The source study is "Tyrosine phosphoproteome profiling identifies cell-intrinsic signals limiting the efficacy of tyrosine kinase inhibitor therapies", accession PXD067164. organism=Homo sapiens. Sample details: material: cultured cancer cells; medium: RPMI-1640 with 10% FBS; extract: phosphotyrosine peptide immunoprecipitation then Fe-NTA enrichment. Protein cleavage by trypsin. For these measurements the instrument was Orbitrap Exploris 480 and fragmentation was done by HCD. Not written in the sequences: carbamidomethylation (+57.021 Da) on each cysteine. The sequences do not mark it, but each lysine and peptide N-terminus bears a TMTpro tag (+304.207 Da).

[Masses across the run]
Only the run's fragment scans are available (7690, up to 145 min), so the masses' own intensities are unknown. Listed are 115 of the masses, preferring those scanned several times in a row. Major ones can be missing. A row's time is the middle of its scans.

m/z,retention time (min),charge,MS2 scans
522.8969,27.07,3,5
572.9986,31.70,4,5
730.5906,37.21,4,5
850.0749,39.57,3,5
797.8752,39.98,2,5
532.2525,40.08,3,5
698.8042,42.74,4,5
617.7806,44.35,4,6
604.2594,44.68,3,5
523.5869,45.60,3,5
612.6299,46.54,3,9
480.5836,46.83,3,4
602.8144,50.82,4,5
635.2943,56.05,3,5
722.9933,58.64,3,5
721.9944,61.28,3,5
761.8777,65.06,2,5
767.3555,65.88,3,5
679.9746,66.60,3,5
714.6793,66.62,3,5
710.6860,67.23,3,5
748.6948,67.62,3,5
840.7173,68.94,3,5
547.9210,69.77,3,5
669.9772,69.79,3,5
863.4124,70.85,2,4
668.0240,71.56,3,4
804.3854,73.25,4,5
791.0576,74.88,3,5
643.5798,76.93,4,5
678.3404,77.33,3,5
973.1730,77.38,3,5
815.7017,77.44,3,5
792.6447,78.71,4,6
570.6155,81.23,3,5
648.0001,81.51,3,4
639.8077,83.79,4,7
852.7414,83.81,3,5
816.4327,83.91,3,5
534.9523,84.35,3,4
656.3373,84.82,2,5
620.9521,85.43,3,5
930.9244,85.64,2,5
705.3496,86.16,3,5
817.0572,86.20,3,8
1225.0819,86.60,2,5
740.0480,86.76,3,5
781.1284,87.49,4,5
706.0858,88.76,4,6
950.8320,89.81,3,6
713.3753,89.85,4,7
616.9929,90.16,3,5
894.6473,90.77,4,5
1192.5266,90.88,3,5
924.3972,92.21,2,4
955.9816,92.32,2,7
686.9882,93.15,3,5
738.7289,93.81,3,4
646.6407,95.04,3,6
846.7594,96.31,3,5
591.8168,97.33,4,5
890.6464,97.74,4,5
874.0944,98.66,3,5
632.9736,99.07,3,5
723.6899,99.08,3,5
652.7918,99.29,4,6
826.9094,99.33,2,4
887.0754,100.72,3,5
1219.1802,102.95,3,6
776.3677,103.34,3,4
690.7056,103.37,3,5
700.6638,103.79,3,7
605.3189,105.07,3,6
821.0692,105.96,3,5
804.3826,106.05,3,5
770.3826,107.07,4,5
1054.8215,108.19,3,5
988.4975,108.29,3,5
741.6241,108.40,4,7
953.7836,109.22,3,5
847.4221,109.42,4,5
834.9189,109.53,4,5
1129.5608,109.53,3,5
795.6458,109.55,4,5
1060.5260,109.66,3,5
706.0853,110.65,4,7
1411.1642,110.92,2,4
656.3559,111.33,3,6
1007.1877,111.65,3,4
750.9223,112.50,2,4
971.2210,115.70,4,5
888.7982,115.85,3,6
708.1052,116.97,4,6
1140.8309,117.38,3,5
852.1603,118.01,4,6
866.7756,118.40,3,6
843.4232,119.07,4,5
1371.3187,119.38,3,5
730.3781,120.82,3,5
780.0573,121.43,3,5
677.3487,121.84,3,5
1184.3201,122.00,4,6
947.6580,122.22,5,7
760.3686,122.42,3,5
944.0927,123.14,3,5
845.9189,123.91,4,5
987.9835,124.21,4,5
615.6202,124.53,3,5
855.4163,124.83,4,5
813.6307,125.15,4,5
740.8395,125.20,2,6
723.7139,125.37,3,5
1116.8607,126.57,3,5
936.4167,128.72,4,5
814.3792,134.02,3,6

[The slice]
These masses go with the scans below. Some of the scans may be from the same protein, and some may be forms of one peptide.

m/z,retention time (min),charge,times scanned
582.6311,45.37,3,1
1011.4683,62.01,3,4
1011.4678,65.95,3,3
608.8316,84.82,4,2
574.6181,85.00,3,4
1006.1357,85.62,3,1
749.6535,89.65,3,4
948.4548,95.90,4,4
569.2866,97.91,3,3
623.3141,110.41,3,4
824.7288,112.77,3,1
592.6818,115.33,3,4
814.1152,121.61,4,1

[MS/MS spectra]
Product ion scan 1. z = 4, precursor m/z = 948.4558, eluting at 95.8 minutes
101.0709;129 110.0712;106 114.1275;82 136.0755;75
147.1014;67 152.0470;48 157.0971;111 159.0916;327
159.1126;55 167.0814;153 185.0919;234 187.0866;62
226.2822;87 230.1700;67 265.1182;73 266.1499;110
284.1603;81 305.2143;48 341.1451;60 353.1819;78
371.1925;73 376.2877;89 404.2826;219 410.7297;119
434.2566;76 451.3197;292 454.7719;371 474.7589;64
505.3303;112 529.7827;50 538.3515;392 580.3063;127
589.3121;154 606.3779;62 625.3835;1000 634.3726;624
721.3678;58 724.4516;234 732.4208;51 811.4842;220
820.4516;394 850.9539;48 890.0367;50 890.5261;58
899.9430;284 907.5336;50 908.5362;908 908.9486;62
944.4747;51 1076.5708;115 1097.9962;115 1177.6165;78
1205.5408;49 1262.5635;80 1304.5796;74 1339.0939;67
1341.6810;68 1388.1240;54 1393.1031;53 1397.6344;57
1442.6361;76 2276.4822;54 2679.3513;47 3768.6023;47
Peptide candidates:
  VTEWQQTYTY(+79.97)DSGIHSGANTCVPSVSSK - 55%
  VTEWQQTYTYDSGIHSGANT(+79.97)CVPSVSSK - 10%
  VTEWQQTYTYDSGIHS(+79.97)GANTCVPSVSSK - 10%
  VTEWQQTYTYDS(+79.97)GIHSGANTCVPSVSSK - 10%
Assignments, taking the likeliest candidate: 451.3197 [y1] | 538.3515 [y2] | 625.3835 [y3] | 724.4516 [y4] | 811.4842 [y5] | 908.5362 [y6] | 454.7719 [y6^2] | 404.2826 [b1] | 505.3303 [b2] | 634.3726 [b3] | 820.4516 [b4] | 1076.5708 [b6] | 1177.6165 [b7] | 890.5261 [y6-H2O] | 944.4747 [y16-NH3^2] | 376.2877 [a1] | 606.3779 [a3] | 157.0971 [PS-CO internal] | 167.0814 [PS-H2O internal] | 185.0919 [PS internal] | 265.1182 [TY internal] | 266.1499 [VPS-H2O internal] | 284.1603 [VPS internal] | 371.1925 [PSVS internal] | 101.0709 [Q immonium] | 110.0712 [H immonium] | 136.0755 [Y immonium] | 159.0916 [W immonium] | 305.2143 [tag ion]

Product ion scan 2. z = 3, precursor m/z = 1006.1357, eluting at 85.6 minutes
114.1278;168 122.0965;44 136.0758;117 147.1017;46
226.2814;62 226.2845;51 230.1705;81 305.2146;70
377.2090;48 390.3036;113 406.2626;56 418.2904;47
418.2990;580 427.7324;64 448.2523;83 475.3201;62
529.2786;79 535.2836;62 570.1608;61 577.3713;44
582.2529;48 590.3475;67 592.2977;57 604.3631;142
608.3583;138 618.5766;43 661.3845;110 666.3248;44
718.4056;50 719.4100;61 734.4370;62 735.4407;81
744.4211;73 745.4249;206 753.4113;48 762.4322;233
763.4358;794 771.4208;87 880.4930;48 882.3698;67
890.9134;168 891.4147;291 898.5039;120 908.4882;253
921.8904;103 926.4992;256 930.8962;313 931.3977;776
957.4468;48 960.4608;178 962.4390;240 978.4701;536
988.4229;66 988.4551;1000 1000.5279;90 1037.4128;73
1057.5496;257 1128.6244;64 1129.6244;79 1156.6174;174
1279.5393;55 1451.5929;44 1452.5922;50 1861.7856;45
Peptide candidates:
  TTTYTQGVPPSQGDLEY(+79.97)QMSTTAR - 99%
Assignments: 448.2523 [y4] | 535.2836 [y5] | 666.3248 [y6] | 1037.4128 [y8] | 1279.5393 [y10] | 1451.5929 [y12] | 882.3698 [y15^2] | 930.8962 [y16^2] | 406.2626 [b1] | 608.3583 [b3] | 771.4208 [b4] | 1000.5279 [b6] | 1057.5496 [b7] | 1156.6174 [b8] | 921.8904 [y16-H2O^2] | 590.3475 [b3-H2O] | 753.4113 [b4-H2O] | 1128.6244 [a8] | 136.0758 [Y immonium] | 305.2146 [tag ion] | 1129.6244 [a8 13C] | 1452.5922 [y12 13C]

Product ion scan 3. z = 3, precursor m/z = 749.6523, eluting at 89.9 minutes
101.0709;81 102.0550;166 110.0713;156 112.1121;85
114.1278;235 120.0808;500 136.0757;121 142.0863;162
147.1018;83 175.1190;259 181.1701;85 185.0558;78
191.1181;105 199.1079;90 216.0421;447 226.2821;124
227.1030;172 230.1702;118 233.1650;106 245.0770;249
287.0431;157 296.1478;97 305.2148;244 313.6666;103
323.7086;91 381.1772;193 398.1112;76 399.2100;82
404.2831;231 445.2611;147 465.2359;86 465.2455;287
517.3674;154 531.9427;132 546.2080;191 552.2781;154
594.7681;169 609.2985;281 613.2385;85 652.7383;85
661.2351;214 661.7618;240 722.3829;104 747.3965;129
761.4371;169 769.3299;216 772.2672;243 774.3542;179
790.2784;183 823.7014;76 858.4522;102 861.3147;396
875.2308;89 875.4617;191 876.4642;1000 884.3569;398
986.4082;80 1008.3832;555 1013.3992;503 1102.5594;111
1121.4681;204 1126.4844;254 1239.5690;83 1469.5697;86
Peptide candidates:
  CSGCDEIIFAEDY(+79.97)QR - 99%
Assignments: 175.1190 [y1] | 546.2080 [y3] | 661.2351 [y4] | 790.2784 [y5] | 861.3147 [y6] | 1008.3832 [y7] | 1121.4681 [y8] | 465.2455 [b1] | 552.2781 [b2] | 609.2985 [b3] | 769.3299 [b4] | 884.3569 [b5] | 1013.3992 [b6] | 1126.4844 [b7] | 1239.5690 [b8] | 772.2672 [y5-H2O] | 245.0770 [DE internal] | 101.0709 [Q immonium] | 102.0550 [E immonium] | 120.0808 [F immonium] | 136.0757 [Y immonium] | 216.0421 [Y(ph) immonium] | 305.2148 [tag ion]

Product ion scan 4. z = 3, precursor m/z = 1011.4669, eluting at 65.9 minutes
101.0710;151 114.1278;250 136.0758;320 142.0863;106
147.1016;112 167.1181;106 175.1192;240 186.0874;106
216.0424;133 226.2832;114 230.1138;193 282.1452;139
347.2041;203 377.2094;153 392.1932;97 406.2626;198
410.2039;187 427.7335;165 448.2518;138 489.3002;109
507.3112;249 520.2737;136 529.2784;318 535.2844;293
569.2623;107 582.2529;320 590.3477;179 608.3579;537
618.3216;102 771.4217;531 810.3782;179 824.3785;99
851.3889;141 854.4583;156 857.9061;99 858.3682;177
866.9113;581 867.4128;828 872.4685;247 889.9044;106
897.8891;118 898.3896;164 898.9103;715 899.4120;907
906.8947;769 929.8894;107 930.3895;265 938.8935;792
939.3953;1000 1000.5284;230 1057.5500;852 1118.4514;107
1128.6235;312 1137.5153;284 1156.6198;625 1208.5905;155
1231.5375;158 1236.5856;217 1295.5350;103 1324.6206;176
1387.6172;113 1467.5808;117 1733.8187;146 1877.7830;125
Relative to scan 2, the neutral mass is about 15.99 Da heavier. The peaks in common include scan 2's b1, b3, b4, b6, b7, b8, y4 and y5. Moved by the same mass, divided by the ion's charge: that scan's y10 to 1295.5350, y12 to 1467.5808, y16^2 to 938.8935.
Peptide candidates:
  TTTYTQGVPPSQGDLEY(+79.97)QM(+15.99)STTAR - 98%
Assignments: 175.1192 [y1] | 347.2041 [y3] | 448.2518 [y4] | 535.2844 [y5] | 810.3782 [y7] | 1295.5350 [y10] | 1467.5808 [y12] | 938.8935 [y16^2] | 406.2626 [b1] | 507.3112 [b2] | 608.3579 [b3] | 771.4217 [b4] | 872.4685 [b5] | 1000.5284 [b6] | 1057.5500 [b7] | 1156.6198 [b8] | 618.3216 [y6-CH4SO] | 1118.4514 [y9-CH4SO] | 1231.5375 [y10-CH4SO] | 906.8947 [y16-CH4SO^2] | 929.8894 [y16-H2O^2] | 489.3002 [b2-H2O] | 590.3477 [b3-H2O] | 854.4583 [b5-H2O] | 1128.6235 [a8] | 282.1452 [PPS internal] | 410.2039 [PPSQ internal] | 582.2529 [PPSQGD internal] | 101.0710 [Q immonium] | 136.0758 [Y immonium] | 216.0424 [Y(ph) immonium] | 939.3953 [y16^2 13C]

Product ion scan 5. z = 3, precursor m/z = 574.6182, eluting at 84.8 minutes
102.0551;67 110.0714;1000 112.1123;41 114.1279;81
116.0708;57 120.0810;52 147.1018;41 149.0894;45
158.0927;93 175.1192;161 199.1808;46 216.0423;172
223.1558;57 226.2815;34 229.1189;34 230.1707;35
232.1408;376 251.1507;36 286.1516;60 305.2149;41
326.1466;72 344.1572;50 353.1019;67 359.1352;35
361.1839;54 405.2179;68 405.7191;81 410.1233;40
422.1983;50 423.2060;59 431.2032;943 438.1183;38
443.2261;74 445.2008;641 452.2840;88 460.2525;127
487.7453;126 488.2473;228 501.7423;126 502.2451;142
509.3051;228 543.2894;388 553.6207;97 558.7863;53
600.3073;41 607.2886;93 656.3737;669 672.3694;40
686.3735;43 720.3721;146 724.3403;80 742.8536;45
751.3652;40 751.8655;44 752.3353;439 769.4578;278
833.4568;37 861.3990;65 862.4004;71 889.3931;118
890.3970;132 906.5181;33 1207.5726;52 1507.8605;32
Peptide candidates:
  FGY(+79.97)HIIM(+15.99)VEGR - 99%
Assignments: 175.1192 [y1] | 232.1408 [y2] | 361.1839 [y3] | 460.2525 [y4] | 607.2886 [y5] | 720.3721 [y6] | 833.4568 [y7] | 452.2840 [b1] | 509.3051 [b2] | 752.3353 [b3] | 889.3931 [b4] | 445.2008 [b4^2] | 501.7423 [b5^2] | 158.0927 [y1-NH3] | 344.1572 [y3-NH3] | 443.2261 [y4-NH3] | 543.2894 [y5-CH4SO] | 656.3737 [y6-CH4SO] | 769.4578 [y7-CH4SO] | 906.5181 [y8-CH4SO] | 724.3403 [a3] | 861.3990 [a4] | 223.1558 [HI-CO internal] | 229.1189 [VE internal] | 251.1507 [HI internal] | 438.1183 [GY(+79.97)H internal] | 102.0551 [E immonium] | 110.0714 [H immonium] | 120.0810 [F immonium] | 216.0423 [Y(ph) immonium] | 305.2149 [tag ion] | 502.2451 [b5^2 13C] | 862.4004 [a4 13C] | 890.3970 [b4 13C]

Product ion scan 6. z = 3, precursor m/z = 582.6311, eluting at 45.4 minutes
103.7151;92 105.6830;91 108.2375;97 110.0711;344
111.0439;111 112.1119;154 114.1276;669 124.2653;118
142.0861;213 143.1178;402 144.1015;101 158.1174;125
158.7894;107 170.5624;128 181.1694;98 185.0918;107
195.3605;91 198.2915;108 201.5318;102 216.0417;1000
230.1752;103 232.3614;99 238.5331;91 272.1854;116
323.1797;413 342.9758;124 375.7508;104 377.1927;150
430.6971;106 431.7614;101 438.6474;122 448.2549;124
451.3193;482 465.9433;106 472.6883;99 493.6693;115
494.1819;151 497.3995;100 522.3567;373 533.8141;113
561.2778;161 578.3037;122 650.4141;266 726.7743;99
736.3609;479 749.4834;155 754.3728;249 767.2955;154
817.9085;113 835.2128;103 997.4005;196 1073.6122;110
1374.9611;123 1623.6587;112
Peptide candidates:
  STCTY(+79.97)VGAAK - 98%
Assignments: 451.3193 [y1] | 522.3567 [y2] | 650.4141 [y4] | 749.4834 [y5] | 754.3728 [b4] | 997.4005 [b5] | 736.3609 [b4-H2O] | 216.0417 [Y(ph) immonium]

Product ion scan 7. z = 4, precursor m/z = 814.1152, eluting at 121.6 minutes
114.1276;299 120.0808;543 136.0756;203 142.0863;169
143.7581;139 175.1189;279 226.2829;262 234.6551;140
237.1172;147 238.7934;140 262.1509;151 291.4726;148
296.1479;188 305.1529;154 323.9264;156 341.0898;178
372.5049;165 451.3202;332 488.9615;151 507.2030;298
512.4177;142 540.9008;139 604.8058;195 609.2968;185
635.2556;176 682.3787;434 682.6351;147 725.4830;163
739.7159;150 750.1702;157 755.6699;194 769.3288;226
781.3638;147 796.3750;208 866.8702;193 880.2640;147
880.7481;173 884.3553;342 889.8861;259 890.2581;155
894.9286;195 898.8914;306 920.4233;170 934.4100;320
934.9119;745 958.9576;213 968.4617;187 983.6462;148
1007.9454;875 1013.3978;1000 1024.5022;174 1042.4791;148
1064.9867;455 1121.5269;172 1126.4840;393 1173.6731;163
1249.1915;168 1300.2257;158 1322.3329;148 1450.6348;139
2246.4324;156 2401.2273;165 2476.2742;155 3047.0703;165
Against scan 3, the neutral mass is about 1006.50 Da heavier. The peaks in common include scan 3's b3, b4, b5, b6, b7 and y1.
Peptide candidates:
  CSGCDEIIFAEDY(+79.97)QRVEDLAWHR - 90%
Assignments: 175.1189 [y1] | 682.3787 [y5] | 898.8914 [y13^2] | 934.4100 [y14^2] | 1007.9454 [y15^2] | 609.2968 [b3] | 769.3288 [b4] | 884.3553 [b5] | 1013.3978 [b6] | 1126.4840 [b7] | 889.8861 [y13-H2O^2] | 120.0808 [F immonium] | 136.0756 [Y immonium]

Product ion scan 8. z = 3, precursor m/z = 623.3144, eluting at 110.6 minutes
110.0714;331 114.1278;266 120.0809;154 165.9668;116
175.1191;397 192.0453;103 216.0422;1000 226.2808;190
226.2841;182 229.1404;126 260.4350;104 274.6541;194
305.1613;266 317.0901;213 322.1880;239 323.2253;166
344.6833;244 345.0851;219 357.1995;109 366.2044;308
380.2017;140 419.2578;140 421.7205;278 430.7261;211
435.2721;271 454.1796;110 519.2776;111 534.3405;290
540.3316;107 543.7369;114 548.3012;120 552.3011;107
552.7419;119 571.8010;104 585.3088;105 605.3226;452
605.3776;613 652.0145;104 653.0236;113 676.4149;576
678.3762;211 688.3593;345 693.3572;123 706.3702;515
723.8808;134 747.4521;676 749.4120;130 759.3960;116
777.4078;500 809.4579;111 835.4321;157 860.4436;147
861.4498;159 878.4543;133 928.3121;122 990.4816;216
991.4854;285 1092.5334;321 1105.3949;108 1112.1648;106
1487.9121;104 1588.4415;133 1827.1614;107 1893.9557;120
Peptide candidates:
  NEGTATY(+79.97)AAAVLFR - 99%
Assignments: 175.1191 [y1] | 322.1880 [y2] | 435.2721 [y3] | 534.3405 [y4] | 605.3776 [y5] | 676.4149 [y6] | 747.4521 [y7] | 990.4816 [y8] | 419.2578 [b1] | 548.3012 [b2] | 605.3226 [b3] | 706.3702 [b4] | 777.4078 [b5] | 878.4543 [b6] | 305.1613 [y2-NH3] | 688.3593 [b4-H2O] | 759.3960 [b5-H2O] | 860.4436 [b6-H2O] | 678.3762 [a4] | 749.4120 [a5] | 317.0901 [TY(+79.97)-CO internal] | 345.0851 [TY(+79.97) internal] | 120.0809 [F immonium] | 216.0422 [Y(ph) immonium] | 861.4498 [b6-H2O 13C]

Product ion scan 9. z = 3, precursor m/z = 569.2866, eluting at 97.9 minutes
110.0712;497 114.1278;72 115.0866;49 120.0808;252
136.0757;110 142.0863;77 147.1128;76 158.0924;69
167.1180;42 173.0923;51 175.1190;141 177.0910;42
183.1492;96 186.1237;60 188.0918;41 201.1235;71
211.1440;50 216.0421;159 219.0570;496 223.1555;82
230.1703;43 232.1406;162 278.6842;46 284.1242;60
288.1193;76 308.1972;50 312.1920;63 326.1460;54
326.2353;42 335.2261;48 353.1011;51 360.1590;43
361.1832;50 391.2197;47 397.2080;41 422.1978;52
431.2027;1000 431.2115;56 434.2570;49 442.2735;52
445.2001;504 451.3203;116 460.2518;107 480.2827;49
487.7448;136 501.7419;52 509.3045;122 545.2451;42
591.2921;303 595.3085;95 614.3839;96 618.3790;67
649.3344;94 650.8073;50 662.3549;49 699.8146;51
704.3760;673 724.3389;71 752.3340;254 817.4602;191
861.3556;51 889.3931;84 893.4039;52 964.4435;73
Relative to scan 5, the neutral mass is about 15.99 Da lighter. Recurring here: scan 5's b3, b4, b4^2, b5^2, y1, y2, y3 and y4. Moved by the same mass: that scan's y5 to 591.2921, y6 to 704.3760, y7 to 817.4602.
Peptide candidates:
  FGY(+79.97)HIIMVEGR - 99%
Assignments: 175.1190 [y1] | 232.1406 [y2] | 361.1832 [y3] | 460.2518 [y4] | 591.2921 [y5] | 704.3760 [y6] | 817.4602 [y7] | 509.3045 [b2] | 752.3340 [b3] | 889.3931 [b4] | 445.2001 [b4^2] | 501.7419 [b5^2] | 158.0924 [y1-NH3] | 724.3389 [a3] | 360.1590 [MVE internal] | 110.0712 [H immonium] | 120.0808 [F immonium] | 136.0757 [Y immonium] | 216.0421 [Y(ph) immonium]

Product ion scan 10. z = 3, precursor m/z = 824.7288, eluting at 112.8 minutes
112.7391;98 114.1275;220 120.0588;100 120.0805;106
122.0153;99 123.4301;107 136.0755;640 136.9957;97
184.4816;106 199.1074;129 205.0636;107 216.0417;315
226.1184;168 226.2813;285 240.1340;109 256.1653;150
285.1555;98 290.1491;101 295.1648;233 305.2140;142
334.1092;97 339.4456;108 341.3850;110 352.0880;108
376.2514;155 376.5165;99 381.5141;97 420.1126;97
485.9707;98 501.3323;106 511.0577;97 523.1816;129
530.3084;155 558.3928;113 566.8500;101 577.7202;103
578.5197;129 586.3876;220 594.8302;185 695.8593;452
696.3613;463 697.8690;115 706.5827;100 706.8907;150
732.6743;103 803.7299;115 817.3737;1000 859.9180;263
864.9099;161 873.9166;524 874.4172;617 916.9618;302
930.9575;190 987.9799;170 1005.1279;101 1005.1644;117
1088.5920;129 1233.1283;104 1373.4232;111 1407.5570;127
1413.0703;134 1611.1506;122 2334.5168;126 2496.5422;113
Peptide candidates:
  ARPITSEESDY(+79.97)LINGM(+15.99)YL - 90%
Assignments: 295.1648 [y2] | 376.2514 [b1] | 530.3084 [b7^2] | 594.8302 [b8^2] | 695.8593 [b10^2] | 817.3737 [b11^2] | 873.9166 [b12^2] | 864.9099 [b12-H2O^2] | 285.1555 [ING internal] | 136.0755 [Y immonium] | 216.0417 [Y(ph) immonium] | 305.2140 [tag ion] | 696.3613 [b10^2 13C] | 874.4172 [b12^2 13C]

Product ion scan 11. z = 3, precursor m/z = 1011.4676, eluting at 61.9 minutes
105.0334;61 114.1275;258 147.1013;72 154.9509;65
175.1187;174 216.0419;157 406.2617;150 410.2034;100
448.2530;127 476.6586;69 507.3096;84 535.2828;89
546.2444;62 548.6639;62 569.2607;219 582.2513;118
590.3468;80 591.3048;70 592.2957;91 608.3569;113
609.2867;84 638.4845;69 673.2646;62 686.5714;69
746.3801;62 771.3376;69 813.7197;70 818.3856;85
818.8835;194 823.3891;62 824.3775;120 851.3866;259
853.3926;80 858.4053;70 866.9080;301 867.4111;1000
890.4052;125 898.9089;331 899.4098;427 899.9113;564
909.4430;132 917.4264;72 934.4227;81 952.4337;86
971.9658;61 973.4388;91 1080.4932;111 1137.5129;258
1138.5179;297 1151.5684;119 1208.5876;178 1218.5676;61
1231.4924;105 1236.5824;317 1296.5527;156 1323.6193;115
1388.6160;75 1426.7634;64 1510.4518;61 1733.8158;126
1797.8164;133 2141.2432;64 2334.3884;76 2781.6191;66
Same precursor as scan 4, but 4 min earlier. A modification may sit on another residue here, which would move the fragments between the two sites. Recurring here: that scan's b1, b2, b3, y1, y4 and y5.
Peptide candidates:
  TTTY(+79.97)TQGVPPSQGDLEYQM(+15.99)STTAR - 99%
Assignments: 175.1187 [y1] | 448.2530 [y4] | 535.2828 [y5] | 973.4388 [y8] | 898.9089 [y16^2] | 406.2617 [b1] | 507.3096 [b2] | 608.3569 [b3] | 851.3866 [b4] | 952.4337 [b5] | 1080.4932 [b6] | 1137.5129 [b7] | 1236.5824 [b8] | 746.3801 [y7-CH4SO] | 909.4430 [y8-CH4SO] | 1151.5684 [y10-CH4SO] | 1323.6193 [y12-CH4SO] | 866.9080 [y16-CH4SO^2] | 590.3468 [b3-H2O] | 934.4227 [b5-H2O] | 1218.5676 [b8-H2O] | 823.3891 [a4] | 1208.5876 [a8] | 410.2034 [PPSQ internal] | 582.2513 [PPSQGD internal] | 216.0419 [Y(ph) immonium] | 899.4098 [y16^2 13C] | 899.9113 [y16^2 13C2] | 1138.5179 [b7 13C]

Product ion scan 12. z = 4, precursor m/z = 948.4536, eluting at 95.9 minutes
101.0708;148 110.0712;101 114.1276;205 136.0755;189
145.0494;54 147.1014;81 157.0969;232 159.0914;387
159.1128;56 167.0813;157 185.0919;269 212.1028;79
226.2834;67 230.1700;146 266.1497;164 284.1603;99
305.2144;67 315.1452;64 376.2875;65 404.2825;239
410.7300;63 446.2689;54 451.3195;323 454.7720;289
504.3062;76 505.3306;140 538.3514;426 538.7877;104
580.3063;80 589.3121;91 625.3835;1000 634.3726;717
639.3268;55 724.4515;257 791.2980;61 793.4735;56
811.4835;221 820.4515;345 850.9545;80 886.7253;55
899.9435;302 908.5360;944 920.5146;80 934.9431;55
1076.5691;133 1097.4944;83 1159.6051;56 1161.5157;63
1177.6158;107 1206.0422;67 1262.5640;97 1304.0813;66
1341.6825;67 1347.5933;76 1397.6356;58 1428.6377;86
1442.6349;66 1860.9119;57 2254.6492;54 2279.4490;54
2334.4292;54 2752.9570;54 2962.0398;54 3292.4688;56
Peptide candidates:
  VTEWQQTYTY(+79.97)DSGIHSGANTCVPSVSSK - 45%
  VTEWQQTY(+79.97)TYDSGIHSGANTCVPSVSSK - 30%
  VTEWQQTYT(+79.97)YDSGIHSGANTCVPSVSSK - 10%
  VTEWQQTYTYDS(+79.97)GIHSGANTCVPSVSSK - 5%
Assignments, taking the likeliest candidate: 451.3195 [y1] | 538.3514 [y2] | 625.3835 [y3] | 724.4515 [y4] | 811.4835 [y5] | 908.5360 [y6] | 454.7720 [y6^2] | 504.3062 [y7^2] | 404.2825 [b1] | 505.3306 [b2] | 634.3726 [b3] | 820.4515 [b4] | 1076.5691 [b6] | 1177.6158 [b7] | 1097.4944 [b15^2] | 793.4735 [y5-H2O] | 1159.6051 [b7-H2O] | 1304.0813 [b20-NH3^2] | 376.2875 [a1] | 157.0969 [PS-CO internal] | 167.0813 [PS-H2O internal] | 185.0919 [PS internal] | 266.1497 [VPS-H2O internal] | 284.1603 [VPS internal] | 315.1452 [WQ internal] | 101.0708 [Q immonium] | 110.0712 [H immonium] | 136.0755 [Y immonium] | 159.0914 [W immonium] | 305.2144 [tag ion]

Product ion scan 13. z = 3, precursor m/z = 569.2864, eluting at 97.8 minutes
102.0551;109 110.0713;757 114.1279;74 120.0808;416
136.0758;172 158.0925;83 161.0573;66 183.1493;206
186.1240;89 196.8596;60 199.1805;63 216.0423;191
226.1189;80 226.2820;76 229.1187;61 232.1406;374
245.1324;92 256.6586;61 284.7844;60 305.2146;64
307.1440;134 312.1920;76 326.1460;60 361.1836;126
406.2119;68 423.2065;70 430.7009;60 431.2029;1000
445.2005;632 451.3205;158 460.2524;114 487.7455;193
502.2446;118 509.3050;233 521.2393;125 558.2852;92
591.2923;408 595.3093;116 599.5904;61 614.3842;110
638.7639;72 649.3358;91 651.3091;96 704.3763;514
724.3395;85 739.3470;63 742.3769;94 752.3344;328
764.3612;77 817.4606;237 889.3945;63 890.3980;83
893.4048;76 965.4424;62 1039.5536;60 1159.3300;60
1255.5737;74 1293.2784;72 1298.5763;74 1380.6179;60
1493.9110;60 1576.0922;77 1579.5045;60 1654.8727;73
The same precursor as scan 9 and at about the same time. The peaks in common include that scan's b4, b4^2, y2, y3, y4, y5, y6 and y7.
Peptide candidates:
  FGY(+79.97)HIIMVEGR - 99%
Assignments: 232.1406 [y2] | 361.1836 [y3] | 460.2524 [y4] | 591.2923 [y5] | 704.3763 [y6] | 817.4606 [y7] | 509.3050 [b2] | 752.3344 [b3] | 889.3945 [b4] | 445.2005 [b4^2] | 558.2852 [b6^2] | 158.0925 [y1-NH3] | 724.3395 [a3] | 229.1187 [VE internal] | 245.1324 [IM internal] | 102.0551 [E immonium] | 110.0713 [H immonium] | 120.0808 [F immonium] | 136.0758 [Y immonium] | 216.0423 [Y(ph) immonium] | 305.2146 [tag ion]

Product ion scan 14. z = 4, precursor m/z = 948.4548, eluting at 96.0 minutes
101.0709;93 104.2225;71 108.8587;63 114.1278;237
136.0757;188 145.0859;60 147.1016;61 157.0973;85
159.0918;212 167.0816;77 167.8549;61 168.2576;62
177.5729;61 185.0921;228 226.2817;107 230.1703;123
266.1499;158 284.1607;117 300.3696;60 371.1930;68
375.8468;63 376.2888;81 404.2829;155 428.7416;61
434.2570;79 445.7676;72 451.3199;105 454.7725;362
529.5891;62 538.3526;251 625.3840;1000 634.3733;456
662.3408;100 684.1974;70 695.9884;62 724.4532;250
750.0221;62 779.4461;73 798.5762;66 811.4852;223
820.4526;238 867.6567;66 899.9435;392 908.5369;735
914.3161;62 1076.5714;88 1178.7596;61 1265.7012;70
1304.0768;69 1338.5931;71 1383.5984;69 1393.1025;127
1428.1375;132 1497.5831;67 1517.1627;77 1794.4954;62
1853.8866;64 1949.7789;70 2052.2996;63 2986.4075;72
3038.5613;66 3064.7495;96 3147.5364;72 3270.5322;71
Peptide candidates:
  VTEWQQTY(+79.97)TYDSGIHSGANTCVPSVSSK - 40%
  VTEWQQTYTY(+79.97)DSGIHSGANTCVPSVSSK - 25%
  VTEWQQT(+79.97)YTYDSGIHSGANTCVPSVSSK - 5%
Assignments, taking the likeliest candidate: 451.3199 [y1] | 538.3526 [y2] | 625.3840 [y3] | 724.4532 [y4] | 811.4852 [y5] | 908.5369 [y6] | 454.7725 [y6^2] | 404.2829 [b1] | 634.3733 [b3] | 820.4526 [b4] | 1076.5714 [b6] | 445.7676 [y6-H2O^2] | 1304.0768 [b20-NH3^2] | 1383.5984 [b21-H2O^2] | 376.2888 [a1] | 157.0973 [PS-CO internal] | 167.0816 [PS-H2O internal] | 185.0921 [PS internal] | 266.1499 [VPS-H2O internal] | 284.1607 [VPS internal] | 371.1930 [PSVS internal] | 101.0709 [Q immonium] | 136.0757 [Y immonium] | 159.0918 [W immonium]

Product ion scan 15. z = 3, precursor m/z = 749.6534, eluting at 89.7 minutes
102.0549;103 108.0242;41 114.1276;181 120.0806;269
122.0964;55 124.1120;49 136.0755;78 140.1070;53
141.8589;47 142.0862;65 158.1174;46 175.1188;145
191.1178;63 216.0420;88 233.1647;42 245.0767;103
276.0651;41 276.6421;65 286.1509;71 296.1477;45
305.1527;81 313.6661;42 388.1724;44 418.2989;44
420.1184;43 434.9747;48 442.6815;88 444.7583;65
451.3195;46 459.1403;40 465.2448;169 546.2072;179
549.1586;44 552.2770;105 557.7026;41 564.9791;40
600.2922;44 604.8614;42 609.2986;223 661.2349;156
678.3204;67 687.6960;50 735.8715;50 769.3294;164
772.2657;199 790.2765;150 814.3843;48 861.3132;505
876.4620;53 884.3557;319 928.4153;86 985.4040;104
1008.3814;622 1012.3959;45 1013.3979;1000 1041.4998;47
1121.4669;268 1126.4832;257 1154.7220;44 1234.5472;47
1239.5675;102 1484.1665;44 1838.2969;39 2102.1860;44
The same precursor as scan 3 and at about the same time. The peaks in common include that scan's b8, y1, y3, y4, y5, y6, y7 and y8.
Peptide candidates:
  CSGCDEIIFAEDY(+79.97)QR - 99%
Assignments: 175.1188 [y1] | 546.2072 [y3] | 661.2349 [y4] | 790.2765 [y5] | 861.3132 [y6] | 1008.3814 [y7] | 1121.4669 [y8] | 1234.5472 [y9] | 465.2448 [b1] | 552.2770 [b2] | 609.2986 [b3] | 769.3294 [b4] | 884.3557 [b5] | 1013.3979 [b6] | 1126.4832 [b7] | 1239.5675 [b8] | 286.1509 [y2-NH3] | 772.2657 [y5-H2O] | 985.4040 [a6] | 245.0767 [DE internal] | 276.0651 [CD internal] | 420.1184 [SGCD internal] | 102.0549 [E immonium] | 120.0806 [F immonium] | 136.0755 [Y immonium] | 216.0420 [Y(ph) immonium]

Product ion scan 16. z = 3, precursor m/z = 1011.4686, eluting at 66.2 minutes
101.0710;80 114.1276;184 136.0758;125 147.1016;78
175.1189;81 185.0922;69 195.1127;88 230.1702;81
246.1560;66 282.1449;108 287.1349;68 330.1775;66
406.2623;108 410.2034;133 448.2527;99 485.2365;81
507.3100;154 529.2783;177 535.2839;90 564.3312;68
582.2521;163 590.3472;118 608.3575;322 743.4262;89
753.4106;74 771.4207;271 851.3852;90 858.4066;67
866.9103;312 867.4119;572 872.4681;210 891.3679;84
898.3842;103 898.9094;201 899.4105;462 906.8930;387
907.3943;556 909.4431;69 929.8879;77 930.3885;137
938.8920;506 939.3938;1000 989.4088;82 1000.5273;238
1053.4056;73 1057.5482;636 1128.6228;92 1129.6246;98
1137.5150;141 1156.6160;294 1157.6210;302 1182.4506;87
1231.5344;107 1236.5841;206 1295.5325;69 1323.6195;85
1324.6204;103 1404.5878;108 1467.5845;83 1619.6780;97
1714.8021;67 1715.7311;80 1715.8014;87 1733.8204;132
The same precursor as scan 11, but 4 min later. A modification may sit on another residue here, which would move the fragments between the two sites. The peaks in common include scan 11's b1, b2, b3, y1, y4 and y5.
Peptide candidates:
  TTTYTQGVPPSQGDLEY(+79.97)QM(+15.99)STTAR - 99%
Assignments: 175.1189 [y1] | 246.1560 [y2] | 448.2527 [y4] | 535.2839 [y5] | 1053.4056 [y8] | 1182.4506 [y9] | 1295.5325 [y10] | 1467.5845 [y12] | 938.8920 [y16^2] | 406.2623 [b1] | 507.3100 [b2] | 608.3575 [b3] | 771.4207 [b4] | 872.4681 [b5] | 1000.5273 [b6] | 1057.5482 [b7] | 1156.6160 [b8] | 330.1775 [y3-NH3] | 989.4088 [y8-CH4SO] | 1231.5344 [y10-CH4SO] | 1715.7311 [y15-CH4SO] | 906.8930 [y16-CH4SO^2] | 929.8879 [y16-H2O^2] | 590.3472 [b3-H2O] | 753.4106 [b4-H2O] | 743.4262 [a4] | 1128.6228 [a8] | 282.1449 [PPS internal] | 287.1349 [TQG internal] | 410.2034 [PPSQ internal] | 582.2521 [PPSQGD internal] | 101.0710 [Q immonium] | 136.0758 [Y immonium] | 907.3943 [y16-CH4SO^2 13C] | 930.3885 [y16-H2O^2 13C] | 939.3938 [y16^2 13C] | 1129.6246 [a8 13C] | 1157.6210 [b8 13C]

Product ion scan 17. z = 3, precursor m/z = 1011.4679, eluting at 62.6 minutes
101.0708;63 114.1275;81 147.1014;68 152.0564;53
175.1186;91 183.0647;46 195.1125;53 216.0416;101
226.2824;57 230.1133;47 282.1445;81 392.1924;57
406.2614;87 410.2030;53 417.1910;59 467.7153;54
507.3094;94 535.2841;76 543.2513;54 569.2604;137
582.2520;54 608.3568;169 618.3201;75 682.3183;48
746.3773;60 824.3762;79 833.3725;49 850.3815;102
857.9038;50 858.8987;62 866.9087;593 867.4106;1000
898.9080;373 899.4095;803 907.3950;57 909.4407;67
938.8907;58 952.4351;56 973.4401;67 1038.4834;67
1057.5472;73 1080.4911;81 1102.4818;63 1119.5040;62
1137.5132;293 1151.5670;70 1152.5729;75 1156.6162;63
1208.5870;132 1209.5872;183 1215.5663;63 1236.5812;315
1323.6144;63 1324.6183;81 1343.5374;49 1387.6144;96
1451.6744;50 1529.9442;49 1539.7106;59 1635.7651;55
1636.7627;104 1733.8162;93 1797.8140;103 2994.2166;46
The same precursor as scan 11. Recurring here: scan 11's b5, b6, b7, b8, y1, y5, y8 and y16^2.
Peptide candidates:
  TTTY(+79.97)TQGVPPSQGDLEYQM(+15.99)STTAR - 99%
Assignments: 175.1186 [y1] | 535.2841 [y5] | 682.3183 [y6] | 973.4401 [y8] | 1102.4818 [y9] | 1215.5663 [y10] | 1387.6144 [y12] | 850.3815 [y15^2] | 898.9080 [y16^2] | 406.2614 [b1] | 507.3094 [b2] | 608.3568 [b3] | 952.4351 [b5] | 1080.4911 [b6] | 1137.5132 [b7] | 1236.5812 [b8] | 618.3201 [y6-CH4SO] | 746.3773 [y7-CH4SO] | 909.4407 [y8-CH4SO] | 1038.4834 [y9-CH4SO] | 1151.5670 [y10-CH4SO] | 1323.6144 [y12-CH4SO] | 1451.6744 [y13-CH4SO] | 1635.7651 [y15-CH4SO] | 866.9087 [y16-CH4SO^2] | 833.3725 [b4-H2O] | 1119.5040 [b7-H2O] | 1208.5870 [a8] | 282.1445 [PPS internal] | 410.2030 [PPSQ internal] | 582.2520 [PPSQGD internal] | 101.0708 [Q immonium] | 216.0416 [Y(ph) immonium] | 867.4106 [y16-CH4SO^2 13C] | 1152.5729 [y10-CH4SO 13C] | 1209.5872 [a8 13C] | 1324.6183 [y12-CH4SO 13C] | 1636.7627 [y15-CH4SO 13C]

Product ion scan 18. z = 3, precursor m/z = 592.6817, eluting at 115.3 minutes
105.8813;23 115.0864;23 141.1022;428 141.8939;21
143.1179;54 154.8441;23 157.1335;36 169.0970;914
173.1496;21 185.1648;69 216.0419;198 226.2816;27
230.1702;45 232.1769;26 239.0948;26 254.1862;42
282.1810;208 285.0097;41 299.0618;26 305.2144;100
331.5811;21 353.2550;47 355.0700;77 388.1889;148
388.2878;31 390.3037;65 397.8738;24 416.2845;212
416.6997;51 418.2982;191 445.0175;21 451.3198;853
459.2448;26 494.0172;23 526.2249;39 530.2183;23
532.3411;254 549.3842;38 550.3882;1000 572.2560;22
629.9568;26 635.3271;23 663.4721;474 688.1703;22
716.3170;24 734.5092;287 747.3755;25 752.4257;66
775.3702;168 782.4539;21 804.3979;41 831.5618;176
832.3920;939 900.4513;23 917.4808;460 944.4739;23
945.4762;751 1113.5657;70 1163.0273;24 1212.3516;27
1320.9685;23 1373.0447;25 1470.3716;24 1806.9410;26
Peptide candidates:
  LNY(+79.97)GIPAIVK - 99%
Assignments: 451.3198 [y1] | 550.3882 [y2] | 663.4721 [y3] | 734.5092 [y4] | 831.5618 [y5] | 416.2845 [y5^2] | 418.2982 [b1] | 532.3411 [b2] | 775.3702 [b3] | 832.3920 [b4] | 945.4762 [b5] | 1113.5657 [b7] | 390.3037 [a1] | 747.3755 [a3] | 804.3979 [a4] | 917.4808 [a5] | 141.1022 [PA-CO internal] | 169.0970 [PA internal] | 282.1810 [IPA internal] | 216.0419 [Y(ph) immonium] | 305.2144 [tag ion]

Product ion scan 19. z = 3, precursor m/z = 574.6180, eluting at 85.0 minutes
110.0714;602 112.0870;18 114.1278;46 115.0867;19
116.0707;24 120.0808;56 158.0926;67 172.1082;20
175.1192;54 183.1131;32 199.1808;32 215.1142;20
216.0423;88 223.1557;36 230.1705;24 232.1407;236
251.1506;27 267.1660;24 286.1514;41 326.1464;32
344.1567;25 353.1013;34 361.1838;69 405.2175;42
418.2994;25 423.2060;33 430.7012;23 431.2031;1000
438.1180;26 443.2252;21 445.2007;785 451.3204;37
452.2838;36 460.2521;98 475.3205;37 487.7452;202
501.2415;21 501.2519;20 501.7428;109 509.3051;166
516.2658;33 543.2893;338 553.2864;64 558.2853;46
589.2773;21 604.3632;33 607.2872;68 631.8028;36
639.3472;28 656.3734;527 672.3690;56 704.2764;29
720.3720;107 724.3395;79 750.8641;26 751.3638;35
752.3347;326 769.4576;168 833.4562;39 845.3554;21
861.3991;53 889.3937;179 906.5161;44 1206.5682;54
The same precursor as scan 5 and at about the same time. Recurring here: scan 5's b5^2, y1, y2, y3, y4, y5, y6 and y7.
Peptide candidates:
  FGY(+79.97)HIIM(+15.99)VEGR - 99%
Assignments: 175.1192 [y1] | 232.1407 [y2] | 361.1838 [y3] | 460.2521 [y4] | 607.2872 [y5] | 720.3720 [y6] | 833.4562 [y7] | 452.2838 [b1] | 509.3051 [b2] | 752.3347 [b3] | 889.3937 [b4] | 445.2007 [b4^2] | 501.7428 [b5^2] | 558.2853 [b6^2] | 631.8028 [b7^2] | 158.0926 [y1-NH3] | 215.1142 [y2-NH3] | 344.1567 [y3-NH3] | 443.2252 [y4-NH3] | 543.2893 [y5-CH4SO] | 589.2773 [y5-H2O] | 656.3734 [y6-CH4SO] | 769.4576 [y7-CH4SO] | 906.5161 [y8-CH4SO] | 1206.5682 [y10-CH4SO] | 724.3395 [a3] | 861.3991 [a4] | 553.2864 [p-CH4SO^3] | 223.1557 [HI-CO internal] | 251.1506 [HI internal] | 438.1180 [GY(+79.97)H internal] | 110.0714 [H immonium] | 112.0870 [R-NH3 immonium] | 120.0808 [F immonium] | 216.0423 [Y(ph) immonium]

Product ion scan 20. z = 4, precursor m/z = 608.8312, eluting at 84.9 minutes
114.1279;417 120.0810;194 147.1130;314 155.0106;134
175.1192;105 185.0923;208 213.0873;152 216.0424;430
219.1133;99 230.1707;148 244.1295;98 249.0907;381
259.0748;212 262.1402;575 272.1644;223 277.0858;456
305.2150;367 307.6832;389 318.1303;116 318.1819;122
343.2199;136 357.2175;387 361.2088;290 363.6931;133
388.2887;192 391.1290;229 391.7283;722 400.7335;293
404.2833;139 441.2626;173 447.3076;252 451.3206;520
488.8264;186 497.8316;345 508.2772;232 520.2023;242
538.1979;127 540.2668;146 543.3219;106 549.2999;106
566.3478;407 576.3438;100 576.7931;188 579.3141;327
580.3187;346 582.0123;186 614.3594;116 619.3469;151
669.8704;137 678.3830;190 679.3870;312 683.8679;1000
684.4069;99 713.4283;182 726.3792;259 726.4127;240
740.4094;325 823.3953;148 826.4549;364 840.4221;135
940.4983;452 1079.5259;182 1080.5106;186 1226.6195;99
Peptide candidates:
  VGKTY(+79.97)ELLNCDK - 98%
Assignments: 451.3206 [y1] | 566.3478 [y2] | 726.3792 [y3] | 363.6931 [y3^2] | 840.4221 [y4] | 404.2833 [b1] | 447.3076 [b3^2] | 497.8316 [b4^2] | 619.3469 [b5^2] | 683.8679 [b6^2] | 740.4094 [b7^2] | 823.3953 [y4-NH3] | 488.8264 [b4-H2O^2] | 216.0424 [Y(ph) immonium] | 305.2150 [tag ion]

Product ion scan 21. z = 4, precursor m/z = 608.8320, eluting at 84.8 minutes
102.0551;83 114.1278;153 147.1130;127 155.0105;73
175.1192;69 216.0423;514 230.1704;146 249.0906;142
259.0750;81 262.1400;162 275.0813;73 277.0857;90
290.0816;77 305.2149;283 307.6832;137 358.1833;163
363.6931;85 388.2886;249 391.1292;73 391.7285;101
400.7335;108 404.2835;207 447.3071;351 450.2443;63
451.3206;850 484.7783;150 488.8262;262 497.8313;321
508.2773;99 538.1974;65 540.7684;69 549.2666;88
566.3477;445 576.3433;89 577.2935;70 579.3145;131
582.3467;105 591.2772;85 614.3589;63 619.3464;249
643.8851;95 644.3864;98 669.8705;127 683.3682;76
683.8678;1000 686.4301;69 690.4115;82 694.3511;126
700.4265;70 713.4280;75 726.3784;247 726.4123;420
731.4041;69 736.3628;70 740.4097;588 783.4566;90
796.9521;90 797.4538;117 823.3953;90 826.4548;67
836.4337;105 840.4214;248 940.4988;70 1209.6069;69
Same precursor as scan 20 and at about the same time. Recurring here: that scan's b5^2, b6^2, b7^2, y1, y2, y3, y3^2 and y4.
Peptide candidates:
  VGKTY(+79.97)ELLNCDK - 99%
Assignments: 451.3206 [y1] | 566.3477 [y2] | 726.3784 [y3] | 363.6931 [y3^2] | 840.4214 [y4] | 404.2835 [b1] | 447.3071 [b3^2] | 497.8313 [b4^2] | 619.3464 [b5^2] | 683.8678 [b6^2] | 740.4097 [b7^2] | 796.9521 [b8^2] | 823.3953 [y4-NH3] | 488.8262 [b4-H2O^2] | 731.4041 [b7-H2O^2] | 275.0813 [NC internal] | 102.0551 [E immonium] | 216.0423 [Y(ph) immonium] | 305.2149 [tag ion] | 797.4538 [b8^2 13C]

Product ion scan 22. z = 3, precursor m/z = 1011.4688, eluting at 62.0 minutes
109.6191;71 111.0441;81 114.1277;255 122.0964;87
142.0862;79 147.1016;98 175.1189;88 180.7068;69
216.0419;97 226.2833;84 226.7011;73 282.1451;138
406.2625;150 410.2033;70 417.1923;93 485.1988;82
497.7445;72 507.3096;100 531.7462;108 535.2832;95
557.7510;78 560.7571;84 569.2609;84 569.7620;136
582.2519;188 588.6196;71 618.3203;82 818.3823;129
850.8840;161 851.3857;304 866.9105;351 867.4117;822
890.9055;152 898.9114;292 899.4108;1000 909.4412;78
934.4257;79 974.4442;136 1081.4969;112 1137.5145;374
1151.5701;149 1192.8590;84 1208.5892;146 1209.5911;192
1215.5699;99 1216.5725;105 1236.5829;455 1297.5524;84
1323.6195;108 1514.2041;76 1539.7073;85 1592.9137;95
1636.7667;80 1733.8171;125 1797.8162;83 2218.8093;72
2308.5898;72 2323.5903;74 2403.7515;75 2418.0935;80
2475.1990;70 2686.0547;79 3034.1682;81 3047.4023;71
The same precursor as scan 16, but 4 min earlier. A modification may sit on another residue here, which would move the fragments between the two sites. Recurring here: that scan's b1, b2, y1 and y5.
Peptide candidates:
  TTTY(+79.97)TQGVPPSQGDLEYQM(+15.99)STTAR - 90%
Assignments: 175.1189 [y1] | 535.2832 [y5] | 1215.5699 [y10] | 898.9114 [y16^2] | 406.2625 [b1] | 507.3096 [b2] | 851.3857 [b4] | 1137.5145 [b7] | 1236.5829 [b8] | 618.3203 [y6-CH4SO] | 909.4412 [y8-CH4SO] | 1151.5701 [y10-CH4SO] | 1323.6195 [y12-CH4SO] | 866.9105 [y16-CH4SO^2] | 934.4257 [b5-H2O] | 1208.5892 [a8] | 282.1451 [PPS internal] | 410.2033 [PPSQ internal] | 485.1988 [PSQGD internal] | 582.2519 [PPSQGD internal] | 216.0419 [Y(ph) immonium] | 1209.5911 [a8 13C] | 1216.5725 [y10 13C]

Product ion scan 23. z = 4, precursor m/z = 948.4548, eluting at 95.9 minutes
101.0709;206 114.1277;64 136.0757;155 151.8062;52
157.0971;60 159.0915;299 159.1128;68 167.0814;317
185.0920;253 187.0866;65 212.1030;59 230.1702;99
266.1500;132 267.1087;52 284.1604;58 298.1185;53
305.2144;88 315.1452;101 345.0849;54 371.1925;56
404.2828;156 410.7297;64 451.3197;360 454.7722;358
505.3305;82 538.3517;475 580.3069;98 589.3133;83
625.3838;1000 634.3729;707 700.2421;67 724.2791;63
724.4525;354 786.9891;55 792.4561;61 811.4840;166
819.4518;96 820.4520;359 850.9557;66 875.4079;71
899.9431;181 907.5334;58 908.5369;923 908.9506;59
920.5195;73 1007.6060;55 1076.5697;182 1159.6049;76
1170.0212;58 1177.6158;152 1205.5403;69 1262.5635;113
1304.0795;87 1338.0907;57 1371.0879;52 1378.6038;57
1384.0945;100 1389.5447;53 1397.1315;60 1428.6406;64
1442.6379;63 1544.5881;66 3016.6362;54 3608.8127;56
Peptide candidates:
  VTEWQQTYTY(+79.97)DSGIHSGANTCVPSVSSK - 30%
  VTEWQQTY(+79.97)TYDSGIHSGANTCVPSVSSK - 25%
  VTEWQQTYT(+79.97)YDSGIHSGANTCVPSVSSK - 10%
  VTEWQQTYTYDSGIHS(+79.97)GANTCVPSVSSK - 10%
Assignments, taking the likeliest candidate: 451.3197 [y1] | 538.3517 [y2] | 625.3838 [y3] | 724.4525 [y4] | 811.4840 [y5] | 908.5369 [y6] | 454.7722 [y6^2] | 1007.6060 [y7] | 404.2828 [b1] | 505.3305 [b2] | 634.3729 [b3] | 820.4520 [b4] | 1076.5697 [b6] | 1177.6158 [b7] | 1159.6049 [b7-H2O] | 1304.0795 [b20-NH3^2] | 1384.0945 [b21-NH3^2] | 792.4561 [a4] | 157.0971 [PS-CO internal] | 167.0814 [PS-H2O internal] | 185.0920 [PS internal] | 266.1500 [VPS-H2O internal] | 284.1604 [VPS internal] | 315.1452 [WQ internal] | 345.0849 [TY(+79.97) internal] | 371.1925 [PSVS internal] | 101.0709 [Q immonium] | 136.0757 [Y immonium] | 159.0915 [W immonium] | 305.2144 [tag ion]

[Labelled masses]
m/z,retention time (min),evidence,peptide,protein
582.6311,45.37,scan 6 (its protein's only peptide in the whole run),STCTY(+79.97)VGAAK,GMPR (or a close relative) (rests on one peptide)
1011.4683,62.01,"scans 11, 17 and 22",TTTY(+79.97)TQGVPPSQGDLEYQM(+15.99)STTAR,JUP
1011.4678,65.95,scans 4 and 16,TTTYTQGVPPSQGDLEY(+79.97)QM(+15.99)STTAR,JUP
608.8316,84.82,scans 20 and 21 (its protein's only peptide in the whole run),VGKTY(+79.97)ELLNCDK,EMG1 (rests on one peptide)
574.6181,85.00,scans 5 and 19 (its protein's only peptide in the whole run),FGY(+79.97)HIIM(+15.99)VEGR,PIN4 (rests on one peptide)
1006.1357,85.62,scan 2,TTTYTQGVPPSQGDLEY(+79.97)QMSTTAR,JUP
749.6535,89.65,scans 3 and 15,CSGCDEIIFAEDY(+79.97)QR,LMCD1
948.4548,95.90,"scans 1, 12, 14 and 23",VTEWQQTYTY(+79.97)DSGIHSGANTCVPSVSSK (uncertain),"JUP, if the peptide is right"
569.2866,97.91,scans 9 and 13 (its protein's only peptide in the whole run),FGY(+79.97)HIIMVEGR,PIN4 (rests on one peptide)
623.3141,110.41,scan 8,NEGTATY(+79.97)AAAVLFR,JUP
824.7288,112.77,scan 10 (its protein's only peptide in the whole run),ARPITSEESDY(+79.97)LINGM(+15.99)YL,LRP11 (rests on one peptide)
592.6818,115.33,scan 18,LNY(+79.97)GIPAIVK,JUP
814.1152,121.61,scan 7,CSGCDEIIFAEDY(+79.97)QRVEDLAWHR,LMCD1

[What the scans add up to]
- Scans 2, 4, 8, 11, 12, 16, 17, 18 and 22: 4 peptides of Junction plakoglobin (JUP, P14923). These scans cover residues 13-40, 58-81, 478-487 and 638-651 of its 745 residues. Scans 1, 14 and 23 may belong here too.
- Scans 3, 7 and 15: 2 peptides of LIM and cysteine-rich domains protein 1 (LMCD1, Q9NZU5). These scans cover residues 308-330 of its 365 residues.